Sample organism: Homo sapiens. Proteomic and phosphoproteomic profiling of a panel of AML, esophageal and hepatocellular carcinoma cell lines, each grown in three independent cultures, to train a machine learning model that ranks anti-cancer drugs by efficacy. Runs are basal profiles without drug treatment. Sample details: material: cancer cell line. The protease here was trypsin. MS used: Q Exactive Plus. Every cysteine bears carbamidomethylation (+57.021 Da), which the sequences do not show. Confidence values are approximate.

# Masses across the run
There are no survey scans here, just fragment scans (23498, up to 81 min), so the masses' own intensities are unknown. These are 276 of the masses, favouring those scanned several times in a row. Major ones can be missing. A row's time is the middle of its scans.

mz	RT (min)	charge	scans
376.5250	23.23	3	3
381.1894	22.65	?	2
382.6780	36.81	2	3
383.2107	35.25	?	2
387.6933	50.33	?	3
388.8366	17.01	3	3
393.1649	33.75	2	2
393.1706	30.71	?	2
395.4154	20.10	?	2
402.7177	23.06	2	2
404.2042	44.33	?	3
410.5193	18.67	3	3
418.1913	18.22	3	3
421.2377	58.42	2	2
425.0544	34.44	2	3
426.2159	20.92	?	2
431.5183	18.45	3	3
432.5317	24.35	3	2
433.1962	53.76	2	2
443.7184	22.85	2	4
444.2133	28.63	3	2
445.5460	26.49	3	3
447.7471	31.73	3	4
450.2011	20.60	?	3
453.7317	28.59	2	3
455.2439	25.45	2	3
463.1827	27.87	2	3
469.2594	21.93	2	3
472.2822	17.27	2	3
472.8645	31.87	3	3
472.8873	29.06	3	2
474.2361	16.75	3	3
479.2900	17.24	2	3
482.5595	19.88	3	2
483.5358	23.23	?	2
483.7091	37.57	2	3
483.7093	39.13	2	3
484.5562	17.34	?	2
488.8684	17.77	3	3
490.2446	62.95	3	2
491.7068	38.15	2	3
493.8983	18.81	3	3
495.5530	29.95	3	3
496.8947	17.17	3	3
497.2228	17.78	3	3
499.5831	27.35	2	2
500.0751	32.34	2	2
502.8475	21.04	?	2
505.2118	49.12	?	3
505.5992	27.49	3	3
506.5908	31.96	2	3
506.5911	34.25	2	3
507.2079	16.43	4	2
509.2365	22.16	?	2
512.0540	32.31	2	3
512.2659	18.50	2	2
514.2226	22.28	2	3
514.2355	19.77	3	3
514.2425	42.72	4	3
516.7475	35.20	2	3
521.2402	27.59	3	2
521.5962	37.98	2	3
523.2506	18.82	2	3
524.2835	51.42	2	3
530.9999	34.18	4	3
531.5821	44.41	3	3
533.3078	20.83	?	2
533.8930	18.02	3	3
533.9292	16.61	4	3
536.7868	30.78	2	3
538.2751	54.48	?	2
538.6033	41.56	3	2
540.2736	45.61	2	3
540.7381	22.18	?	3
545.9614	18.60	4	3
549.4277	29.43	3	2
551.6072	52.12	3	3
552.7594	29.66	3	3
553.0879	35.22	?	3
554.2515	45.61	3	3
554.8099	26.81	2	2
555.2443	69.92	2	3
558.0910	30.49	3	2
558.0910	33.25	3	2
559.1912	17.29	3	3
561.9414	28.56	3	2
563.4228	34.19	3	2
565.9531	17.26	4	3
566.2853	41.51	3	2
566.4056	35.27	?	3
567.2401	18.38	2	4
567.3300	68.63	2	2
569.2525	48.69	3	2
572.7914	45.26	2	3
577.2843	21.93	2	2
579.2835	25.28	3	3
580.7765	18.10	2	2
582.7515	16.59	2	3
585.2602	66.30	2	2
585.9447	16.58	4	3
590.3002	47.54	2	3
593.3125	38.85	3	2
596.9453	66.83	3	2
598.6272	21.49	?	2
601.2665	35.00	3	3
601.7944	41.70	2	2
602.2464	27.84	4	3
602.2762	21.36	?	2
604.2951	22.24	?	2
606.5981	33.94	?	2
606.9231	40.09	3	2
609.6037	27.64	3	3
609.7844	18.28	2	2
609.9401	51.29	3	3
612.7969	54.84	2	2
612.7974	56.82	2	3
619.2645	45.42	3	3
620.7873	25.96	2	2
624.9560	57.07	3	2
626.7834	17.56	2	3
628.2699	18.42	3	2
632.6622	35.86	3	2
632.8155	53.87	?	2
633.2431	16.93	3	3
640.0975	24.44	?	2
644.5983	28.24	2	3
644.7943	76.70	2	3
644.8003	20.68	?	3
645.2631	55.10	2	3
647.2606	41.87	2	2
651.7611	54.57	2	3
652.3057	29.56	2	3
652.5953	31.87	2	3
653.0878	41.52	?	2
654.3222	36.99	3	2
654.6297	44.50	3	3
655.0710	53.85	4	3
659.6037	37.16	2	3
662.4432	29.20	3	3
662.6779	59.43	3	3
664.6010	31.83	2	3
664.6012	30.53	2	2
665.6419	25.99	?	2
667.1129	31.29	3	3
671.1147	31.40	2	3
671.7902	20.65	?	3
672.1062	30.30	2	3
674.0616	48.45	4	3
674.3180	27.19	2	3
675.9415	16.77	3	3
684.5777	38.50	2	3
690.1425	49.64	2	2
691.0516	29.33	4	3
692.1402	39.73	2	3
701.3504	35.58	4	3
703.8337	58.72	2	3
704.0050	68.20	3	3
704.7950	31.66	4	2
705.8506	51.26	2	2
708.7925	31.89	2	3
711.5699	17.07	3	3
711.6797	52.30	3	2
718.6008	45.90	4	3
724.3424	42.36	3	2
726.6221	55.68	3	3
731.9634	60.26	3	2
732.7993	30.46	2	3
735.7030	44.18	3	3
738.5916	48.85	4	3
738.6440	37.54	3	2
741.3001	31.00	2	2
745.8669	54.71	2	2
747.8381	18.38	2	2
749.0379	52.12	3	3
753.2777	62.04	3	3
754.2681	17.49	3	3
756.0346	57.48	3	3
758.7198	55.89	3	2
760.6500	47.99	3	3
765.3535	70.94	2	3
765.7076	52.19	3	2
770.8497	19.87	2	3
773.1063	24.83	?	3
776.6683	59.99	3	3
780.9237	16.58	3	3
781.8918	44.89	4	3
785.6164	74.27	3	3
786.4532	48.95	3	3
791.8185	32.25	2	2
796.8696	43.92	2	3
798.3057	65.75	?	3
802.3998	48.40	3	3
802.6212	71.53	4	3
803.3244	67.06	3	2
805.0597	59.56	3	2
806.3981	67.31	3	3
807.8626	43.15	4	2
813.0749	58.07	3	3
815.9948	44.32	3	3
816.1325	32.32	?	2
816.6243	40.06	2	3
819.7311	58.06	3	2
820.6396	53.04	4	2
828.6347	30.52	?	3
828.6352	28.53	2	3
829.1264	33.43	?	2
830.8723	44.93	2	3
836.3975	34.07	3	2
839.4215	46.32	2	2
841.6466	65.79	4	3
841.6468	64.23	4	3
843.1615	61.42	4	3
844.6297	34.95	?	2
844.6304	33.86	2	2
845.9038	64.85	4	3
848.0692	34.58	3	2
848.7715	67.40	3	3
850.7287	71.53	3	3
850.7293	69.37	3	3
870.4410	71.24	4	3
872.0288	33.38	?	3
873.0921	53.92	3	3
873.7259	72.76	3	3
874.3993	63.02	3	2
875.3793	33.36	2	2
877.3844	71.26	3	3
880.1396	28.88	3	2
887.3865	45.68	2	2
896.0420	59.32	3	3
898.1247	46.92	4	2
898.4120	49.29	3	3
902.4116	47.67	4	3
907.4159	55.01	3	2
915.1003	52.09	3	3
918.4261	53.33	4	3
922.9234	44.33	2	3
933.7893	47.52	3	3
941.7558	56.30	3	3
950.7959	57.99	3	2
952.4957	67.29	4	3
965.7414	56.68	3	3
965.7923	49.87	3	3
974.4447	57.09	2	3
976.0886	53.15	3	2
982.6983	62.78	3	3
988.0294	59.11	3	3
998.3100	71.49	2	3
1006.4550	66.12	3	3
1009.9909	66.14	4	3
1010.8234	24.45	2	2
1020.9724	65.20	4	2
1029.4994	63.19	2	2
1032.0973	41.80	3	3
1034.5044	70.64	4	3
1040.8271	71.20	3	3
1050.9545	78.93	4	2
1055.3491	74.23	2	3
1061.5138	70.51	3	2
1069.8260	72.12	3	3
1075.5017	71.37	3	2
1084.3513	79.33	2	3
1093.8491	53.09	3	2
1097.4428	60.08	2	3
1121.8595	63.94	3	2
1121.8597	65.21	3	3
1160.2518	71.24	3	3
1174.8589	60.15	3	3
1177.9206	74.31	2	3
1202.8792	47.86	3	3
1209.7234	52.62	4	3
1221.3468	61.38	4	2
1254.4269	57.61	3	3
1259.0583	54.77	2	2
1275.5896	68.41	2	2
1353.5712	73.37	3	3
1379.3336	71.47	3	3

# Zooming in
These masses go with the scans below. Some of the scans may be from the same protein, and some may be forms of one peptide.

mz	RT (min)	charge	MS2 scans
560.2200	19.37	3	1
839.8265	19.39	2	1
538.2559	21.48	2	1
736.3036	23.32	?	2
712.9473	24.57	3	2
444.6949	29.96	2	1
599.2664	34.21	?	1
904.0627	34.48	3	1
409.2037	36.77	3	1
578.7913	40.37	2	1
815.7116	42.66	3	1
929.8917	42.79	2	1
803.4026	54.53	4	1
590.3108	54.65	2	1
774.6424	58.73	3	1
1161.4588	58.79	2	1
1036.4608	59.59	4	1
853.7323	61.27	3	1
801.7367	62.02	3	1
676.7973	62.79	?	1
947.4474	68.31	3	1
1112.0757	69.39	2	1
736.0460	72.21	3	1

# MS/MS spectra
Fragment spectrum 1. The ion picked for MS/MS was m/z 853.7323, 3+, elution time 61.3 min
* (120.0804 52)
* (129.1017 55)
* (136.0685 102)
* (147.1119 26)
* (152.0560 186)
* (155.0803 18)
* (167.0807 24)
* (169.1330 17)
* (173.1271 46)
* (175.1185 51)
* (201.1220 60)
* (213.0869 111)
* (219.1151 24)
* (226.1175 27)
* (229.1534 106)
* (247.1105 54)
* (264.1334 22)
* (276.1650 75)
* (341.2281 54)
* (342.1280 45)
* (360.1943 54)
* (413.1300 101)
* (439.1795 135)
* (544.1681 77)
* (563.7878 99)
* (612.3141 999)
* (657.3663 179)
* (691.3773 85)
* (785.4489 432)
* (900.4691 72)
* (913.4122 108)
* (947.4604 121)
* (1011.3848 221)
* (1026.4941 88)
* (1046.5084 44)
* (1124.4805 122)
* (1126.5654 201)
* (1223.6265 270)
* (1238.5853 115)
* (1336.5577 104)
Ion assignments: 175.1185 (y1); 213.0869 (internal PD); 276.1650 (y2); 342.1280 (internal PED); 439.1795 (internal DPPE); 563.7878 (y10 2+); 612.3141 (y11 2+); 785.4489 (y7); 900.4691 (y8); 913.4122 (b8-H3PO4); 1011.3848 (b8); 1026.4941 (b9-H3PO4); 1124.4805 (b9); 1126.5654 (y10); 1223.6265 (y11); 1238.5853 (b11-H3PO4); 1336.5577 (b11)
Proposed peptide: GRS(+79.97)ELCLDLPDPPEDPVALETR - 0.90
Protein: KN motif and ankyrin repeat domain-containing protein 2 (KANK2, Q63ZY3)

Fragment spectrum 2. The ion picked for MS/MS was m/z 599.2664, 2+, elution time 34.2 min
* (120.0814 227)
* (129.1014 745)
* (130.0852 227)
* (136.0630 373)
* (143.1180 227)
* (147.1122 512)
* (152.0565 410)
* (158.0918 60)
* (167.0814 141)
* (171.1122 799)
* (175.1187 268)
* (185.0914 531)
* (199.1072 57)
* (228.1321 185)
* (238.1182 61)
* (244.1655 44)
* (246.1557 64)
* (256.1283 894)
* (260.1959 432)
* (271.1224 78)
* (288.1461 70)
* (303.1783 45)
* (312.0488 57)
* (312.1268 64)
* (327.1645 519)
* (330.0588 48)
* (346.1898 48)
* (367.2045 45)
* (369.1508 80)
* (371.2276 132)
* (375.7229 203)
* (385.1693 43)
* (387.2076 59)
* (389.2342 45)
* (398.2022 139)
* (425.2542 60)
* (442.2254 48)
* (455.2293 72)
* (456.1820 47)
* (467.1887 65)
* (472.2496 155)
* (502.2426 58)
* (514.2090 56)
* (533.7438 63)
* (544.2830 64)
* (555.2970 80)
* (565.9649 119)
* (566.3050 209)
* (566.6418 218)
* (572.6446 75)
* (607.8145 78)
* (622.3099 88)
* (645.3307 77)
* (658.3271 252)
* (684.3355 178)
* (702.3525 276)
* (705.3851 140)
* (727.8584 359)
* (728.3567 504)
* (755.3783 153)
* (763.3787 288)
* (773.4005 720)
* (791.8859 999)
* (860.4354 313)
Ion assignments: 158.0918 (y1-NH3); 167.0814 (b2-H2O); 175.1187 (y1); 185.0914 (b2); 228.1321 (a3); 238.1182 (b3-H2O); 256.1283 (b3); 303.1783 (y2); 327.1645 (b4); 398.2022 (b5); 544.2830 (y5-H3PO4); 645.3307 (y6-H3PO4); 702.3525 (y7-H3PO4); 728.3567 (b9)
Proposed peptide: (+42.01)-AAAAAGTATS(+79.97)QR - 0.45 / (+42.01)-AAAAAGTAT(+79.97)SQR - 0.30 / (+42.01)-AAAAAGT(+79.97)ATSQR - 0.20
Protein: Protein SGT1 homolog (SUGT1, Q9Y2Z0)

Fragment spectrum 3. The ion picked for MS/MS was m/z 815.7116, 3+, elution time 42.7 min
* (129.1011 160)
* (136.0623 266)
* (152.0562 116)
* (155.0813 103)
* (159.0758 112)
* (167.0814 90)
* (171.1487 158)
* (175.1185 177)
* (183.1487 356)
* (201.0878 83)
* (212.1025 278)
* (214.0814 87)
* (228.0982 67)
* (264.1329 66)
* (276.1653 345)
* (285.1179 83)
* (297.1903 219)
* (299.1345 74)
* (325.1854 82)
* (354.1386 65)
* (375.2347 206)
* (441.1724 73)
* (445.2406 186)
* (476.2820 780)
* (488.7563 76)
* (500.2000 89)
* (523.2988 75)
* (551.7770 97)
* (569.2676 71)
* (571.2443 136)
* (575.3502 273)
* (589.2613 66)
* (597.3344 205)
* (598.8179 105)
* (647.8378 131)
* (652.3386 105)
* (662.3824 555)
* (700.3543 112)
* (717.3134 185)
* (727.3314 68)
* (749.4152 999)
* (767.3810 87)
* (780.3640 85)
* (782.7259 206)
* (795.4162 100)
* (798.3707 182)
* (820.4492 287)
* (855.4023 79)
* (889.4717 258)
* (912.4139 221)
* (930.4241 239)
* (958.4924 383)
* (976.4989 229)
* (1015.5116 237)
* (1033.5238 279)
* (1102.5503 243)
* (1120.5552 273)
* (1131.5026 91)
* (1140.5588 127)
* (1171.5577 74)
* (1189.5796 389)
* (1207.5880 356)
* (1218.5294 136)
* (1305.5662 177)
Ion assignments: 155.0813 (internal GP); 159.0758 (b2); 175.1185 (y1); 212.1025 (b3-H2O); 276.1653 (y2); 299.1345 (b4-H2O); 325.1854 (internal GGPI); 375.2347 (y3); 445.2406 (y9-H3PO4 2+); 476.2820 (y4); 488.7563 (y10-H3PO4 2+); 571.2443 (b8-H2O); 575.3502 (y5); 589.2613 (b8); 662.3824 (y6); 717.3134 (b9); 749.4152 (y7); 798.3707 (b10-H2O); 820.4492 (y8); 855.4023 (b11-H2O); 889.4717 (y9-H3PO4); 912.4139 (b12-H2O); 930.4241 (b12); 976.4989 (y10-H3PO4); 1033.5238 (y11-H3PO4); 1120.5552 (y12-H3PO4); 1131.5026 (y11); 1140.5588 (b14); 1207.5880 (y13-H3PO4); 1218.5294 (y12); 1305.5662 (y13)
Proposed peptide: ASASGSGAQVGGPISSGSS(+79.97)ASSVTVTR - 0.98
Protein: Prelamin-A/C (LMNA, P02545)

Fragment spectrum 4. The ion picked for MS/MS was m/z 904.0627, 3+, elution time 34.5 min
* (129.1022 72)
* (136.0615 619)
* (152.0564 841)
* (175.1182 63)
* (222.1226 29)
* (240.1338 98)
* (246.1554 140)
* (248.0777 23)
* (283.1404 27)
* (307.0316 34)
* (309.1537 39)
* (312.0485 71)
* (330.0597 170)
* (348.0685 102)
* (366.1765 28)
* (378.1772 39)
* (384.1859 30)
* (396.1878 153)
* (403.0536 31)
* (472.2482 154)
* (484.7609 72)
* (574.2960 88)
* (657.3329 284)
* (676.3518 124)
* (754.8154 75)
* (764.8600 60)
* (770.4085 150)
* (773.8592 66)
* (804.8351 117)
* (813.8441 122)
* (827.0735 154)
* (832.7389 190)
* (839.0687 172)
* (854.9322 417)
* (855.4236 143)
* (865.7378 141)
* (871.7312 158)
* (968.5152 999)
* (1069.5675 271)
Ion assignments: 175.1182 (y1); 222.1226 (b2-H2O); 240.1338 (b2); 246.1554 (y2); 283.1404 (internal PGQ); 309.1537 (b3-H2O); 384.1859 (internal PGQT); 396.1878 (b4-H3PO4); 472.2482 (y4); 484.7609 (y9 2+); 657.3329 (y6); 676.3518 (y13 2+); 770.4085 (y7); 968.5152 (y9); 1069.5675 (y10)
Proposed peptide: (-17.03)-QKSS(+79.97)PVNNHHS(+79.97)PGQTPTLGQPEAR - 0.60 / (-17.03)-QKS(+79.97)SPVNNHHS(+79.97)PGQTPTLGQPEAR - 0.25
Protein: Centrosomal protein of 170 kDa (CEP170, Q5SW79) (or a close relative)

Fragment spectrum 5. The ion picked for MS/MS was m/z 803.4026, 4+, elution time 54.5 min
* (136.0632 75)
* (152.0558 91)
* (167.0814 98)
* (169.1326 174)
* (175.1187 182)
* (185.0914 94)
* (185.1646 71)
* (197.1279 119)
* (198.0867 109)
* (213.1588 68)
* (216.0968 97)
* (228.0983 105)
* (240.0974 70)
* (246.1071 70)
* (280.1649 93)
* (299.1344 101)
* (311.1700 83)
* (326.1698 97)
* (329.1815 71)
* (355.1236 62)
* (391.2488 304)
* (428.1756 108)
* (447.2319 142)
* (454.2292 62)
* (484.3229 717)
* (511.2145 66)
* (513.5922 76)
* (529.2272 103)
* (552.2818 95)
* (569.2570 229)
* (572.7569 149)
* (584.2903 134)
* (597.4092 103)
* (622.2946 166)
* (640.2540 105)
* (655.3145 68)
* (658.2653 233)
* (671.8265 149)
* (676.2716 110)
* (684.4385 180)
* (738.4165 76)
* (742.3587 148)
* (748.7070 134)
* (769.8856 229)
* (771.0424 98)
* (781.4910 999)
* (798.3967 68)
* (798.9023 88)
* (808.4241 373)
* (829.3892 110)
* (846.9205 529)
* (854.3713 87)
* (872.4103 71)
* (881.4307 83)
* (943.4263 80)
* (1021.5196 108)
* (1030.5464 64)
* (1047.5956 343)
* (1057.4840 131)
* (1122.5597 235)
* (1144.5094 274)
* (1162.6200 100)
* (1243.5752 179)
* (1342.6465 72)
Ion assignments: 175.1187 (y1); 185.1646 (a2); 213.1588 (b2); 228.0983 (internal SSA-H2O); 246.1071 (internal SSA); 311.1700 (internal NTL-H2O); 329.1815 (internal NTL); 447.2319 (y4); 513.5922 (y15 3+); 572.7569 (y11 2+); 584.2903 (y5); 622.2946 (y12 2+); 671.8265 (y13 2+); 738.4165 (b7-H2O); 742.3587 (y7); 769.8856 (y15 2+); 798.3967 (y16 2+); 798.9023 (prec-H2O 4+); 829.3892 (y8); 846.9205 (y17 2+); 881.4307 (y18-H3PO4 2+); 943.4263 (y9); 1057.4840 (y10); 1122.5597 (y23-H3PO4 2+); 1144.5094 (y11); 1243.5752 (y12); 1342.6465 (y13)
Proposed peptide: LVNTLNTIPSLGQS(+79.97)PGPVVVSNNSSAHGSQR - 0.90 / LVNTLNTIPS(+79.97)LGQSPGPVVVSNNSSAHGSQR - 0.05
Protein: Pogo transposable element with ZNF domain (POGZ, Q7Z3K3)

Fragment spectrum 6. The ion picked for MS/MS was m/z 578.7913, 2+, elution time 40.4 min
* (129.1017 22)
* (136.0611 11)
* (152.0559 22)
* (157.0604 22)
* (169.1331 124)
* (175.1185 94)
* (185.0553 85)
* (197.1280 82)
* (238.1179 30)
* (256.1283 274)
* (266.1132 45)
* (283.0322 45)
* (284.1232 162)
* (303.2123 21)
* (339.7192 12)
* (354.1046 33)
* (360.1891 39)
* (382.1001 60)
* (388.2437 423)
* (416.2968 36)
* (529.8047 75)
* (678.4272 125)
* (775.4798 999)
Ion assignments: 169.1331 (internal VP-CO); 175.1185 (y1); 185.0553 (b2-H3PO4); 197.1280 (internal VP); 283.0322 (b2); 284.1232 (b3-H3PO4); 303.2123 (y2); 339.7192 (y5 2+); 354.1046 (a3); 360.1891 (internal PVY); 382.1001 (b3); 388.2437 (y6 2+); 416.2968 (y3); 529.8047 (prec-H3PO4 2+); 678.4272 (y5); 775.4798 (y6)
Proposed peptide: S(+79.97)DVPVYLKR - 0.99
Protein: Centrosomal protein of 170 kDa (CEP170, Q5SW79)

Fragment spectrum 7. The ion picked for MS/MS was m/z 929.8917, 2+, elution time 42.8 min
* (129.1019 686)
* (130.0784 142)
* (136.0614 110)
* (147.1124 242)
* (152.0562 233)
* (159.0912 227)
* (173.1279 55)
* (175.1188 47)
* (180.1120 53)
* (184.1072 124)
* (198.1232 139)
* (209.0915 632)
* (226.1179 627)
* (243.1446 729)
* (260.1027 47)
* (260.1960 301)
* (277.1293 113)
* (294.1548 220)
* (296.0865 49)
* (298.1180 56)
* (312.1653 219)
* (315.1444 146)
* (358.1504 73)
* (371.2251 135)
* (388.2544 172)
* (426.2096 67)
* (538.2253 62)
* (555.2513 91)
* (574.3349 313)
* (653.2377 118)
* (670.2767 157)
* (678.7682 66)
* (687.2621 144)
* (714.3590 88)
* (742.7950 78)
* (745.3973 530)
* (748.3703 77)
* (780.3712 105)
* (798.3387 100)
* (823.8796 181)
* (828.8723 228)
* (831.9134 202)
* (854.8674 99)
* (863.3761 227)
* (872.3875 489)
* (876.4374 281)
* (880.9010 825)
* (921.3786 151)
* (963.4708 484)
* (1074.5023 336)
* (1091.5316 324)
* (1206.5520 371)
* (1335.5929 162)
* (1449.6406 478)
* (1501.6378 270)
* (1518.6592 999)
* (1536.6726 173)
Ion assignments: 129.1019 (y1-H2O); 147.1124 (y1); 159.0912 (imm(W)); 226.1179 (b2-NH3); 243.1446 (b2); 260.1960 (y2); 312.1653 (b3-H3PO4); 315.1444 (internal WQ); 358.1504 (internal GNW); 371.2251 (y3-NH3); 388.2544 (y3); 426.2096 (b4-H3PO4); 555.2513 (b5-H3PO4); 574.3349 (y4); 670.2767 (b6-H3PO4); 745.3973 (y6); 798.3387 (b7-H3PO4); 823.8796 (y14-H3PO4 2+); 876.4374 (y7); 880.9010 (prec-H3PO4 2+); 921.3786 (prec-NH3 2+); 963.4708 (y8); 1074.5023 (y9-NH3); 1091.5316 (y9); 1206.5520 (y10); 1335.5929 (y11); 1449.6406 (y12); 1518.6592 (y13-H3PO4)
Proposed peptide: NKS(+79.97)NEDQSMGNWQIK - 0.99
Protein: Prelamin-A/C (LMNA, P02545)

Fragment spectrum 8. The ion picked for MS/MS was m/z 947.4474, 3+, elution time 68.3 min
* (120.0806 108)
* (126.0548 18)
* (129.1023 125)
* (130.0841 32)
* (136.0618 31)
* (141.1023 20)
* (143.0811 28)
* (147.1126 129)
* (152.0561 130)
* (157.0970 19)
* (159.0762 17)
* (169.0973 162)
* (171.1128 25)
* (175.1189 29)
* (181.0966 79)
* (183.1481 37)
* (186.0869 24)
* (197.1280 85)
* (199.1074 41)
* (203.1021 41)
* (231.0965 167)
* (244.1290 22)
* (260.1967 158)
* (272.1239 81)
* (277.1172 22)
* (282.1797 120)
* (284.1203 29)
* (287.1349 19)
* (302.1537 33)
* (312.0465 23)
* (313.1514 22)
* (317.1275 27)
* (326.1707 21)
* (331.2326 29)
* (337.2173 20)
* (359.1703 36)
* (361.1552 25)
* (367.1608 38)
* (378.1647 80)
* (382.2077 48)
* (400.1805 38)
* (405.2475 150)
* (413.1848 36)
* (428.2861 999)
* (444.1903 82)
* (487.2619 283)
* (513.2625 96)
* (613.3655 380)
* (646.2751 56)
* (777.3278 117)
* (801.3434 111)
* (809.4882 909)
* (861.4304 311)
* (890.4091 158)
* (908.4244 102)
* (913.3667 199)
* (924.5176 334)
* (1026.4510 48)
Ion assignments: 120.0806 (imm(F)); 129.1023 (y1-H2O); 130.0841 (y1-NH3); 141.1023 (internal PA-CO); 147.1126 (y1); 157.0970 (internal VG); 169.0973 (internal PA); 171.1128 (internal PT-CO); 181.0966 (internal PT-H2O); 186.0869 (internal QG); 197.1280 (internal PV); 199.1074 (internal PT); 203.1021 (a2); 231.0965 (b2); 260.1967 (y2); 277.1172 (internal EF); 282.1797 (internal PAL); 287.1349 (internal TQG); 302.1537 (internal GMI); 317.1275 (internal QGM); 331.2326 (y3); 378.1647 (b3); 382.2077 (internal PVGQ); 405.2475 (y8 2+); 428.2861 (y4); 444.1903 (internal PTMN); 613.3655 (y6); 777.3278 (b7-H2O); 809.4882 (y8); 861.4304 (y17-H3PO4 2+); 890.4091 (b8-H2O); 908.4244 (b8); 924.5176 (y9)
Proposed peptide: TEFTQGMILPTMNGES(+79.97)VDPVGQPALK - 0.60 / TEFTQGMILPT(+79.97)MNGESVDPVGQPALK - 0.25
Protein: Activator of 90 kDa heat shock protein ATPase homolog 1 (AHSA1, O95433)

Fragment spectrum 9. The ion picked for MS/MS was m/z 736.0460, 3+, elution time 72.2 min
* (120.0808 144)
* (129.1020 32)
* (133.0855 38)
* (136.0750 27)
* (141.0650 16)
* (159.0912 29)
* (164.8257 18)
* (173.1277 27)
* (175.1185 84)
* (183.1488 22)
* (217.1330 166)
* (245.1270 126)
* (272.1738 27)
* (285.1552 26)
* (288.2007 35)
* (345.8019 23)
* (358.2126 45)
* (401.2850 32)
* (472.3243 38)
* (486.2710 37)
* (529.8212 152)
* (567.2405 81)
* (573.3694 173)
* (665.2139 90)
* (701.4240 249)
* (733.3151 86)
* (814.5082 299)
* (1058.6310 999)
Ion assignments: 120.0808 (imm(F)); 175.1185 (y1); 217.1330 (internal PF-CO); 245.1270 (internal PF); 288.2007 (y2); 358.2126 (internal IPF); 401.2850 (y3); 472.3243 (y4); 486.2710 (internal PFLQ); 529.8212 (y9 2+); 567.2405 (b5-H3PO4); 573.3694 (y5); 665.2139 (b5); 701.4240 (y6); 814.5082 (y7); 1058.6310 (y9)
Proposed peptide: (-17.03)-QKS(+79.97)EEPSVSIPFLQTALLR - 0.90
Protein: Centrosomal protein of 170 kDa (CEP170, Q5SW79)

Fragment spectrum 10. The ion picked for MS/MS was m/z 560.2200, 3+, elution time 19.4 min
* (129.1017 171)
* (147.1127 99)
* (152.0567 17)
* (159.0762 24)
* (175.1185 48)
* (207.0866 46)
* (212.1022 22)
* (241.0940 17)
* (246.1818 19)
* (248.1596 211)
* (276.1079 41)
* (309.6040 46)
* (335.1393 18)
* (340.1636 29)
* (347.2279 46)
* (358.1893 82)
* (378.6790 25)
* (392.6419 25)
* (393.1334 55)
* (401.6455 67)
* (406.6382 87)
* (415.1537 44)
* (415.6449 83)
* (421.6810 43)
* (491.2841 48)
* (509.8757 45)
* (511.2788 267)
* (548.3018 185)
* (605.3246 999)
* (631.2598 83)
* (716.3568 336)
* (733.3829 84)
Ion assignments: 129.1017 (y1-H2O); 147.1127 (y1); 159.0762 (b2); 248.1596 (y2); 347.2279 (y3); 358.1893 (y8-H2O 2+); 491.2841 (y5); 548.3018 (y6); 605.3246 (y7); 716.3568 (y8-NH3); 733.3829 (y8)
Proposed peptide: ASS(+79.97)HSS(+79.97)QTQGGGSVTK - 0.30 / ASSHS(+79.97)S(+79.97)QTQGGGSVTK - 0.25 / ASS(+79.97)HS(+79.97)SQTQGGGSVTK - 0.20 / AS(+79.97)SHSS(+79.97)QTQGGGSVTK - 0.05
Protein: Prelamin-A/C (LMNA, P02545)

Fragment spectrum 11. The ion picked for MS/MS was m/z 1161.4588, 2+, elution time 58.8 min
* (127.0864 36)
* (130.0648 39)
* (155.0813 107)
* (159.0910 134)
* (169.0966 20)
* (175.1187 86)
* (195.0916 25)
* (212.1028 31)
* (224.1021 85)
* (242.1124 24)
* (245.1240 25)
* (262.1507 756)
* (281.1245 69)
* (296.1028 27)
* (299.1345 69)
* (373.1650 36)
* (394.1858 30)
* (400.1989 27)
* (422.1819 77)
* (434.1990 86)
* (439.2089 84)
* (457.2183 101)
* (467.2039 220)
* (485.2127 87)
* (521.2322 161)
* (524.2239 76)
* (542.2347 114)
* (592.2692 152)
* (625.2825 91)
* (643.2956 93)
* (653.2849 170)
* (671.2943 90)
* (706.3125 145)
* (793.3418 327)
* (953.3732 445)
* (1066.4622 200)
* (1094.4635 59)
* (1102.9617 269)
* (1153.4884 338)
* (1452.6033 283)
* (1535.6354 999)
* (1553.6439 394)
Ion assignments: 127.0864 (a2); 155.0813 (b2); 159.0910 (imm(W)); 175.1187 (y1); 212.1028 (b3); 224.1021 (internal PGS-H2O); 242.1124 (internal PGS); 245.1240 (y2-NH3); 262.1507 (y2); 281.1245 (b4-H2O); 299.1345 (b4); 373.1650 (internal WW); 434.1990 (y4); 457.2183 (a5); 467.2039 (b5-H2O); 485.2127 (b5); 521.2322 (y5); 592.2692 (y6); 643.2956 (a6); 653.2849 (b6-H2O); 671.2943 (b6); 706.3125 (y7); 793.3418 (y8); 953.3732 (y9); 1066.4622 (y10); 1153.4884 (y11); 1452.6033 (y14-H3PO4); 1553.6439 (y15-H3PO4)
Proposed peptide: GPGSWWTS(+79.97)TESLCSNASGDSR - 0.70 / GPGSWWTST(+79.97)ESLCSNASGDSR - 0.25
Protein: KN motif and ankyrin repeat domain-containing protein 2 (KANK2, Q63ZY3)

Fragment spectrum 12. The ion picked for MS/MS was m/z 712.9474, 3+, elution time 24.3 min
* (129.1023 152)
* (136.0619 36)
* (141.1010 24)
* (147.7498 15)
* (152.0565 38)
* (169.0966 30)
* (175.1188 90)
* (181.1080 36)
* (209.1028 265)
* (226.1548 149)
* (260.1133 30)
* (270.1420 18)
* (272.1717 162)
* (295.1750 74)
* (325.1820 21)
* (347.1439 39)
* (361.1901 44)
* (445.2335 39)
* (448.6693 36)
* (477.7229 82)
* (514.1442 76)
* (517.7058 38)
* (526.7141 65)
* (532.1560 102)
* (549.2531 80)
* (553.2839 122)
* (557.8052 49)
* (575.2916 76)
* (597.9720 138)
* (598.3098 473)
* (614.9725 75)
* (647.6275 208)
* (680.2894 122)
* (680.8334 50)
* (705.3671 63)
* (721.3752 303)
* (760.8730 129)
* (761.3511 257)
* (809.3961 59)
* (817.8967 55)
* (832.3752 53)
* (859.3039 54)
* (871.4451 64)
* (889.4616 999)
Ion assignments: nothing assigned
Proposed peptide: unknown

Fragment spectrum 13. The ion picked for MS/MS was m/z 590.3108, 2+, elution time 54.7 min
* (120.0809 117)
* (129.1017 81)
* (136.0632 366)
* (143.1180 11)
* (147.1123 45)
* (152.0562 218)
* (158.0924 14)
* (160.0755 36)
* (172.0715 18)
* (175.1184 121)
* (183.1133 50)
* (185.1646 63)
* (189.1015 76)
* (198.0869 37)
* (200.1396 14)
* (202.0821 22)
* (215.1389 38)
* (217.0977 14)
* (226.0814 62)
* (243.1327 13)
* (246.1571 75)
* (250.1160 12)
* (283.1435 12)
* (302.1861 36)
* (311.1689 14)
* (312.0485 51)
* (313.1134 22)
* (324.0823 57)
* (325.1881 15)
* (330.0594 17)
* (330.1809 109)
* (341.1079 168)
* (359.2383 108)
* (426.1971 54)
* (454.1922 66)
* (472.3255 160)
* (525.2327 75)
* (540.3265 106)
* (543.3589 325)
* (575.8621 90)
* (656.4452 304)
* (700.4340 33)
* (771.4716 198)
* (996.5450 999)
Ion assignments: 158.0924 (y1-NH3); 175.1184 (y1); 183.1133 (b2-H3PO4); 246.1571 (y2); 311.1689 (b3-H3PO4); 359.2383 (y3); 426.1971 (b4-H3PO4); 472.3255 (y4); 543.3589 (y5); 656.4452 (y6); 771.4716 (y7)
Proposed peptide: IS(+79.97)QDLALIAR - 0.99
Protein: Centrosomal protein of 170 kDa (CEP170, Q5SW79) (or a close relative)

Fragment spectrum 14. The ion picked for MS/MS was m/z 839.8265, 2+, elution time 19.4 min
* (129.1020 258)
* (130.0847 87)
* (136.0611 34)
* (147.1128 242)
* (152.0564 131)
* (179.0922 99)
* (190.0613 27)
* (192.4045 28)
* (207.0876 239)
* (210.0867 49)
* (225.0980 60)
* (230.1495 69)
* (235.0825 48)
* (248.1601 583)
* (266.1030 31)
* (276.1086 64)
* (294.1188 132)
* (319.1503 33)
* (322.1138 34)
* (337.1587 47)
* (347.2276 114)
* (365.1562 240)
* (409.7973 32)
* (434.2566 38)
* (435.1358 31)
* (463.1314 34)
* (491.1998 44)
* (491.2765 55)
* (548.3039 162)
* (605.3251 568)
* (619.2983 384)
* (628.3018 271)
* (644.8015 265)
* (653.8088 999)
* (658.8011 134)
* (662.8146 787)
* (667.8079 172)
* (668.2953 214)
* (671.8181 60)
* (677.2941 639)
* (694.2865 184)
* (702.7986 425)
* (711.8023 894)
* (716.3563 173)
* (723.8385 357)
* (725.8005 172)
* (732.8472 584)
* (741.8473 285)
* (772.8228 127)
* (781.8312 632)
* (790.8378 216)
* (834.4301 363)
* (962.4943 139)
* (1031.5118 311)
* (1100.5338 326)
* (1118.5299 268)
Ion assignments: 129.1020 (y1-H2O); 130.0847 (y1-NH3); 147.1128 (y1); 207.0876 (internal HS-H2O); 225.0980 (internal HS); 230.1495 (y2-H2O); 248.1601 (y2); 347.2276 (y3); 365.1562 (b4-H3PO4); 434.2566 (y4); 435.1358 (a4); 463.1314 (b4); 491.2765 (y5); 548.3039 (y6); 605.3251 (y7); 628.3018 (y13-H3PO4 2+); 668.2953 (y13-H2O 2+); 677.2941 (y13 2+); 711.8023 (y14-H3PO4 2+); 716.3563 (y8-NH3); 790.8378 (prec-H3PO4 2+); 834.4301 (y9); 962.4943 (y10); 1031.5118 (y11-H3PO4); 1118.5299 (y12-H3PO4)
Proposed peptide: ASS(+79.97)HSS(+79.97)QTQGGGSVTK - 0.45 / ASS(+79.97)HS(+79.97)SQTQGGGSVTK - 0.25 / AS(+79.97)SHSS(+79.97)QTQGGGSVTK - 0.15 / AS(+79.97)SHS(+79.97)SQTQGGGSVTK - 0.10
Protein: Prelamin-A/C (LMNA, P02545)

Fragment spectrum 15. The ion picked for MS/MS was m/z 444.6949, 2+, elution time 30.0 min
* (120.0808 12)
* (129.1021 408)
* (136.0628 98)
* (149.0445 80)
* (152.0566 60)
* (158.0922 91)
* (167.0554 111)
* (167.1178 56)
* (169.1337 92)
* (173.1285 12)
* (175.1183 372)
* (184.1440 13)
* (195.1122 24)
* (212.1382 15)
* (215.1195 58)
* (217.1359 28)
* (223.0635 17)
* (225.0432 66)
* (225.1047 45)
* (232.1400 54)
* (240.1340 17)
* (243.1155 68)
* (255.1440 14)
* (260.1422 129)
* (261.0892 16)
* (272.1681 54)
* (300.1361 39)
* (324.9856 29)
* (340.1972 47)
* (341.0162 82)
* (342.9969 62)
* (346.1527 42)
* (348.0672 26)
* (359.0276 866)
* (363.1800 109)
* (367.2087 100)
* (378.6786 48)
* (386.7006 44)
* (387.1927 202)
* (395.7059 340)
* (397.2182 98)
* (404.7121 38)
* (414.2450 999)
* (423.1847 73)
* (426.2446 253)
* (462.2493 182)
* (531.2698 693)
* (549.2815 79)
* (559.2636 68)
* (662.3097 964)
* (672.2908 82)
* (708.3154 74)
Ion assignments: 158.0922 (y1-NH3); 175.1183 (y1); 232.1400 (y2); 243.1155 (b2-NH3); 260.1422 (b2); 346.1527 (y3-NH3); 363.1800 (y3); 395.7059 (prec-H3PO4 2+); 462.2493 (y4); 531.2698 (y5-H3PO4); 662.3097 (y6-H3PO4)
Proposed peptide: KMS(+79.97)VMGR - 0.99
Protein: Pogo transposable element with ZNF domain (POGZ, Q7Z3K3)

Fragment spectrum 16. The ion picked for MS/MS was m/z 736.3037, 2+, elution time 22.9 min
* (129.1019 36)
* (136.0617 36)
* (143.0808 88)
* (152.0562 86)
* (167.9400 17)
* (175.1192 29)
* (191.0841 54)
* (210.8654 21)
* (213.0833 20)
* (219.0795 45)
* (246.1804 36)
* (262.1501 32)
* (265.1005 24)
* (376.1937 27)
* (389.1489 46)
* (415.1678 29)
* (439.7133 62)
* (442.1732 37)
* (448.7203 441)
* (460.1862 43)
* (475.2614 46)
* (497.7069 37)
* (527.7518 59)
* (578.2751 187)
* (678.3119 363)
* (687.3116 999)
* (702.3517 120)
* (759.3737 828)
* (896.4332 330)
Ion assignments: 175.1192 (y1); 191.0841 (a2); 219.0795 (b2); 262.1501 (y2); 376.1937 (y3); 389.1489 (b4-H2O); 448.7203 (y9-H3PO4 2+); 460.1862 (b5-H2O); 475.2614 (y4); 497.7069 (y9 2+); 527.7518 (y11-H3PO4 2+); 578.2751 (y12-H3PO4 2+); 687.3116 (prec-H3PO4 2+); 702.3517 (y7-H3PO4); 759.3737 (y8-H3PO4); 896.4332 (y9-H3PO4)
Proposed peptide: SMTSAHGSAS(+79.97)VNSR - 0.55 / SMTSAHGS(+79.97)ASVNSR - 0.45
Protein: Centrosomal protein of 170 kDa (CEP170, Q5SW79)

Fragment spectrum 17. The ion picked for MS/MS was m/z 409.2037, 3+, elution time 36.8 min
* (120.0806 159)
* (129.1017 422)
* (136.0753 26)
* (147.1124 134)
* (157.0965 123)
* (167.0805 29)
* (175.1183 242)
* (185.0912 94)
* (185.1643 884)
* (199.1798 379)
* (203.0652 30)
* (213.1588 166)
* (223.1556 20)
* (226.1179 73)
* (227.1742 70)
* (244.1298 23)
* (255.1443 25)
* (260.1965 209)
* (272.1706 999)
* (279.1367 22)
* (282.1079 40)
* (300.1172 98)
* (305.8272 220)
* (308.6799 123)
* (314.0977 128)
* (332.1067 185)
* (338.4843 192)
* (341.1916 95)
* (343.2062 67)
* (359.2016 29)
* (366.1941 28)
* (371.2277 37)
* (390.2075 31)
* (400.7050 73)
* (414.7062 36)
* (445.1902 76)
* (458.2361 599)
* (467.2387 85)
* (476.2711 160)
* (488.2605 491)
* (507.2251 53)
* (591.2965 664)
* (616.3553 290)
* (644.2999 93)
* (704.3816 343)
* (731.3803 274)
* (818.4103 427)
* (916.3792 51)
Ion assignments: 120.0806 (imm(F)); 157.0965 (internal PS-CO); 167.0805 (internal PS-H2O); 175.1183 (y1); 185.0912 (internal PS); 185.1643 (a2); 203.0652 (internal SD); 213.1588 (b2); 244.1298 (internal DK); 255.1443 (y2-NH3); 272.1706 (y2); 282.1079 (internal PSD-H2O); 300.1172 (internal PSD); 308.6799 (y5-H3PO4 2+); 338.4843 (y8 3+); 341.1916 (y3-H3PO4); 366.1941 (y6-H3PO4 2+); 458.2361 (y8-H3PO4 2+); 488.2605 (y4-H3PO4); 507.2251 (y8 2+); 616.3553 (y5-H3PO4); 731.3803 (y6-H3PO4); 818.4103 (y7-H3PO4)
Proposed peptide: LVPSDKFS(+79.97)PR - 0.99
Protein: Centrosomal protein of 170 kDa (CEP170, Q5SW79)

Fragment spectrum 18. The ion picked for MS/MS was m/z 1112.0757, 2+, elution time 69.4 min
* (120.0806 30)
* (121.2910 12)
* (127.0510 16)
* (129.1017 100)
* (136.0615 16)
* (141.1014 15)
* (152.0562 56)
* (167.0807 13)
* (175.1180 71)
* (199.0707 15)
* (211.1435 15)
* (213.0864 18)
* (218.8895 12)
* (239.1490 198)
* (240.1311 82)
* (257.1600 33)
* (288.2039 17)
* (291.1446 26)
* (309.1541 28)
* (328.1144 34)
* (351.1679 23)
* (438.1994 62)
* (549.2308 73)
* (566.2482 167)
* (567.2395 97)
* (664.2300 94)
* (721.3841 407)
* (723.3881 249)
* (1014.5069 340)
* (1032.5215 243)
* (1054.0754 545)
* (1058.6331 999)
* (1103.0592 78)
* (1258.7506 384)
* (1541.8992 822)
Against scan 9, this peptide measures about 17.02 Da heavier. Shared peaks include scan 9's y1, y2 and y9.
Ion assignments: 120.0806 (imm(F)); 175.1180 (y1); 211.1435 (internal IP); 239.1490 (b2-H2O); 240.1311 (b2-NH3); 257.1600 (b2); 288.2039 (y2); 664.2300 (b5-H2O); 1058.6331 (y9); 1103.0592 (prec-H2O 2+); 1258.7506 (y11); 1541.8992 (y14)
Proposed peptide: QKS(+79.97)EEPSVSIPFLQTALLR - 0.90
Protein: Centrosomal protein of 170 kDa (CEP170, Q5SW79)

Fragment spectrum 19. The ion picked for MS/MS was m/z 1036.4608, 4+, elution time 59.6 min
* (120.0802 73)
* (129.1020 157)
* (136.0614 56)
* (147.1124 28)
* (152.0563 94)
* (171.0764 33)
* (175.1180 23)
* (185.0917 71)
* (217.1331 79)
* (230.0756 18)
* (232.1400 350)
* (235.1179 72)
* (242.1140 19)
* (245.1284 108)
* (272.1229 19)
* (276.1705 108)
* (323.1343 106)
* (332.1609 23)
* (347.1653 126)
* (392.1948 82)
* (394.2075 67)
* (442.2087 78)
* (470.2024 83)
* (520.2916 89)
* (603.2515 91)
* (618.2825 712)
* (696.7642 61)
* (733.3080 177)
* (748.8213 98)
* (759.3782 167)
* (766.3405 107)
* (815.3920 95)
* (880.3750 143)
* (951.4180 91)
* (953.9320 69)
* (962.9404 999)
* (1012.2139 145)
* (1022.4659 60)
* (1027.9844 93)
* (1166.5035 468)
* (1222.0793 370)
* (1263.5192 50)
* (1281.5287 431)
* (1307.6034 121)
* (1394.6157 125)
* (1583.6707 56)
Ion assignments: nothing assigned
Proposed peptide: unassigned

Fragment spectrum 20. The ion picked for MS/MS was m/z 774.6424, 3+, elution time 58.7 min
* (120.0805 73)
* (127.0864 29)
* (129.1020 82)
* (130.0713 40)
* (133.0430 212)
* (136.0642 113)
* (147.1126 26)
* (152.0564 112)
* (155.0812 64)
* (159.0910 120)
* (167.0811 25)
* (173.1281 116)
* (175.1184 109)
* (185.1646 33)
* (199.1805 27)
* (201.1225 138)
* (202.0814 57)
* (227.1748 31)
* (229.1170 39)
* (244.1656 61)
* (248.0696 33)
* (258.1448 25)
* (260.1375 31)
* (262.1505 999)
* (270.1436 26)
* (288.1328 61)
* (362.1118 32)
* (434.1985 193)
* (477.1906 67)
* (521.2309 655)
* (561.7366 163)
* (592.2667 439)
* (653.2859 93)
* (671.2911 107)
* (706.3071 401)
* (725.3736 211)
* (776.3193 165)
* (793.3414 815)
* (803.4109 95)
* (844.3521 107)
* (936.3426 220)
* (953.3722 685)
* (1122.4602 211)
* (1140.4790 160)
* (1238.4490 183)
Ion assignments: 127.0864 (a2); 133.0430 (imm(C(cam))); 155.0812 (b2); 159.0910 (imm(W)); 173.1281 (internal SL-CO); 175.1184 (y1); 201.1225 (internal SL); 202.0814 (internal SN); 248.0696 (internal CS); 260.1375 (internal WT-CO); 262.1505 (y2); 288.1328 (internal WT); 362.1118 (internal CSN); 434.1985 (y4); 477.1906 (y9 2+); 521.2309 (y5); 592.2667 (y6); 653.2859 (b6-H2O); 671.2911 (b6); 706.3071 (y7); 776.3193 (y8-NH3); 793.3414 (y8); 936.3426 (y9-NH3); 953.3722 (y9); 1238.4490 (b11-H2O)
Proposed peptide: GPGSWWTS(+79.97)TESLCSNASGDSR - 0.40 / GPGSWWTST(+79.97)ESLCSNASGDSR - 0.25 / GPGSWWT(+79.97)STESLCSNASGDSR - 0.15 / GPGSWWTSTES(+79.97)LCSNASGDSR - 0.10
Protein: KN motif and ankyrin repeat domain-containing protein 2 (KANK2, Q63ZY3)

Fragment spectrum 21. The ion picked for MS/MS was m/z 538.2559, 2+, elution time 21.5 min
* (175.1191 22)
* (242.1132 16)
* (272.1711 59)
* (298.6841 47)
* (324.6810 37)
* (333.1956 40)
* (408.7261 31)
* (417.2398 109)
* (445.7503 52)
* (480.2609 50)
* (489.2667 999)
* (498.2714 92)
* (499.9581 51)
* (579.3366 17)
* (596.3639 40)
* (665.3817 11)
Ion assignments: 175.1191 (y1); 242.1132 (b3); 272.1711 (y2); 298.6841 (y5 2+); 333.1956 (y6-H3PO4 2+); 417.2398 (y8-H3PO4 2+); 445.7503 (y9-H3PO4 2+); 489.2667 (prec-H3PO4 2+); 579.3366 (y5-NH3); 596.3639 (y5); 665.3817 (y6-H3PO4)
Proposed peptide: SGPAS(+79.97)PARPR - 0.99
Protein: ATPase family AAA domain-containing protein 2 (ATAD2, Q6PL18)

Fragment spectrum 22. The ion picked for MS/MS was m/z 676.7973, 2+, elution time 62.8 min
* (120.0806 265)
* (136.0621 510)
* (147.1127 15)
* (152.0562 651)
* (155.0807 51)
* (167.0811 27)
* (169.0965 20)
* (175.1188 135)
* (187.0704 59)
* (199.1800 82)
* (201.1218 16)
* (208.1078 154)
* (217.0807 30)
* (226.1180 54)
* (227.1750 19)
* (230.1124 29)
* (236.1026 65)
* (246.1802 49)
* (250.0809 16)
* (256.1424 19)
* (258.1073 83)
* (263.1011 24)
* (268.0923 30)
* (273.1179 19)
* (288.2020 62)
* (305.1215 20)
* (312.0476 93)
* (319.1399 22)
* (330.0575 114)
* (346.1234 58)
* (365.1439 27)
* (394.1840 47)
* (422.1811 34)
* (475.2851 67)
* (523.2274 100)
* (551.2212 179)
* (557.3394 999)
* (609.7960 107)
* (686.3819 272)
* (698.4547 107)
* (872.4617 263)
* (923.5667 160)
Ion assignments: 175.1188 (y1); 217.0807 (b2); 288.2020 (y2); 557.3394 (y5); 686.3819 (y6); 872.4617 (y7)
Proposed peptide: (+42.01)-SSS(+79.97)PWEPATLR - 0.95
Protein: Sterol carrier protein 2 (SCP2, P22307)

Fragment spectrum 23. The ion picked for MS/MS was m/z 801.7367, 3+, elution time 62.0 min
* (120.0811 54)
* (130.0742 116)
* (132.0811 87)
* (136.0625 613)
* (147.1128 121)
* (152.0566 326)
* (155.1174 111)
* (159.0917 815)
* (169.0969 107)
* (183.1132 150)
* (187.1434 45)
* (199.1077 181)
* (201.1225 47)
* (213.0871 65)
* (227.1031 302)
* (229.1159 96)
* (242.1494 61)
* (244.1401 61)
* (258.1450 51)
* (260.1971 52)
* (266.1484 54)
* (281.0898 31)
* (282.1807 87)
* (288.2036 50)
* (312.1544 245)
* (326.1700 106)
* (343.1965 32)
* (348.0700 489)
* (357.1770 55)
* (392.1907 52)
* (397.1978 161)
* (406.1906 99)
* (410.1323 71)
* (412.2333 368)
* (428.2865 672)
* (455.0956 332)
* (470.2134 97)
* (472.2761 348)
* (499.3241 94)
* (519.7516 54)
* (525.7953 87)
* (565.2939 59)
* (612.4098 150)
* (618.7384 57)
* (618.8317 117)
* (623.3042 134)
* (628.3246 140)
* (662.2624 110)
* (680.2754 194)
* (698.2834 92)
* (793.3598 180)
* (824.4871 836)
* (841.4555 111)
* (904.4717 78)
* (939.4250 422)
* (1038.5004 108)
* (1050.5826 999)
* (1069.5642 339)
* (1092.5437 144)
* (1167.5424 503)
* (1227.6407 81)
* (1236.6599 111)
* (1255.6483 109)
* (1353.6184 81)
Ion assignments: 147.1128 (y1); 159.0917 (imm(W)); 169.0969 (internal AP); 199.1077 (internal PE-CO); 201.1225 (internal VE-CO); 213.0871 (internal PD); 227.1031 (internal PE); 229.1159 (internal VE); 242.1494 (internal IQ); 244.1401 (b2); 260.1971 (y2); 282.1807 (internal LAP); 326.1700 (internal PDL); 343.1965 (internal TIQ); 357.1770 (internal QVE); 406.1906 (b7 2+); 412.2333 (b4-H3PO4); 428.2865 (y4); 470.2134 (b8 2+); 499.3241 (y5); 519.7516 (b9 2+); 525.7953 (y10 2+); 565.2939 (internal PDLAPA); 612.4098 (y6); 618.8317 (y11 2+); 623.3042 (internal PEPDLA); 628.3246 (b11-H3PO4 2+); 680.2754 (b6-H2O); 698.2834 (b6); 793.3598 (b7-H2O); 824.4871 (y8); 841.4555 (b8-H3PO4); 939.4250 (b8); 1038.5004 (b9); 1050.5826 (y10); 1069.5642 (b10-H3PO4); 1167.5424 (b10); 1236.6599 (y11); 1255.6483 (b11-H3PO4); 1353.6184 (b11)
Proposed peptide: RSS(+79.97)VSTIQVEWPEPDLAPAIK - 0.85 / RS(+79.97)SVSTIQVEWPEPDLAPAIK - 0.10
Protein: Claudin-23 (CLDN23, Q96B33)

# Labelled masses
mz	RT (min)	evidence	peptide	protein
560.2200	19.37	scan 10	ASS(+79.97)HSS(+79.97)QTQGGGSVTK (site uncertain)	LMNA
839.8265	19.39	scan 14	ASS(+79.97)HSS(+79.97)QTQGGGSVTK (site uncertain)	LMNA
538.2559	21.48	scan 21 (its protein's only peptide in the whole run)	SGPAS(+79.97)PARPR	ATAD2 (rests on one peptide)
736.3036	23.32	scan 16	SMTSAHGSAS(+79.97)VNSR (site uncertain)	CEP170
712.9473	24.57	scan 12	no label	-
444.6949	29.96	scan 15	KMS(+79.97)VMGR	POGZ
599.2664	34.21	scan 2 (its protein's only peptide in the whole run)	(+42.01)-AAAAAGTATS(+79.97)QR (site uncertain)	SUGT1 (rests on one peptide)
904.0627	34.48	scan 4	(-17.03)-QKSS(+79.97)PVNNHHS(+79.97)PGQTPTLGQPEAR (site uncertain)	CEP170 (or a close relative)
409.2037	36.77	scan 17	LVPSDKFS(+79.97)PR	CEP170
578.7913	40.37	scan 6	S(+79.97)DVPVYLKR	CEP170
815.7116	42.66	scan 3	ASASGSGAQVGGPISSGSS(+79.97)ASSVTVTR	LMNA
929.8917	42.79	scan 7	NKS(+79.97)NEDQSMGNWQIK	LMNA
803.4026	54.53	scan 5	LVNTLNTIPSLGQS(+79.97)PGPVVVSNNSSAHGSQR (site uncertain)	POGZ
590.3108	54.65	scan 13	IS(+79.97)QDLALIAR	CEP170 (or a close relative)
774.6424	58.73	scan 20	GPGSWWTS(+79.97)TESLCSNASGDSR (site uncertain)	KANK2
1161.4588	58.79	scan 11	GPGSWWTS(+79.97)TESLCSNASGDSR (site uncertain)	KANK2
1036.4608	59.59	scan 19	no label	-
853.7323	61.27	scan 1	GRS(+79.97)ELCLDLPDPPEDPVALETR	KANK2
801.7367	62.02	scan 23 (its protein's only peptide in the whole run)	RSS(+79.97)VSTIQVEWPEPDLAPAIK (site uncertain)	CLDN23 (rests on one peptide)
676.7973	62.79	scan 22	(+42.01)-SSS(+79.97)PWEPATLR	SCP2
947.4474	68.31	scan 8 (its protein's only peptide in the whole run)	TEFTQGMILPTMNGES(+79.97)VDPVGQPALK (site uncertain)	AHSA1 (rests on one peptide)
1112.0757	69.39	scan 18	QKS(+79.97)EEPSVSIPFLQTALLR	CEP170
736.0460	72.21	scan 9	(-17.03)-QKS(+79.97)EEPSVSIPFLQTALLR	CEP170

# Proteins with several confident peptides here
- Scans 1, 11 and 20: 2 peptides of KN motif and ankyrin repeat domain-containing protein 2 (KANK2, Q63ZY3). These scans cover residues 76-96 and 244-265 of its 851 residues.
- Scans 3, 7, 10 and 14: 3 peptides of Prelamin-A/C (LMNA, P02545). These scans cover residues 402-417, 456-470 and 598-624 of its 664 residues.
- Scans 4, 6, 9, 13, 16, 17 and 18: 6 peptides of Centrosomal protein of 170 kDa (CEP170, Q5SW79). These scans cover residues 359-367, 444-462, 1191-1200, 1216-1229, 1305-1314 and 1519-1542 of its 1584 residues. 2 of the peptides could also come from a close relative.
- Scans 5 and 15: 2 peptides of Pogo transposable element with ZNF domain (POGZ, Q7Z3K3). These scans cover residues 320-350 and 744-750 of its 1410 residues.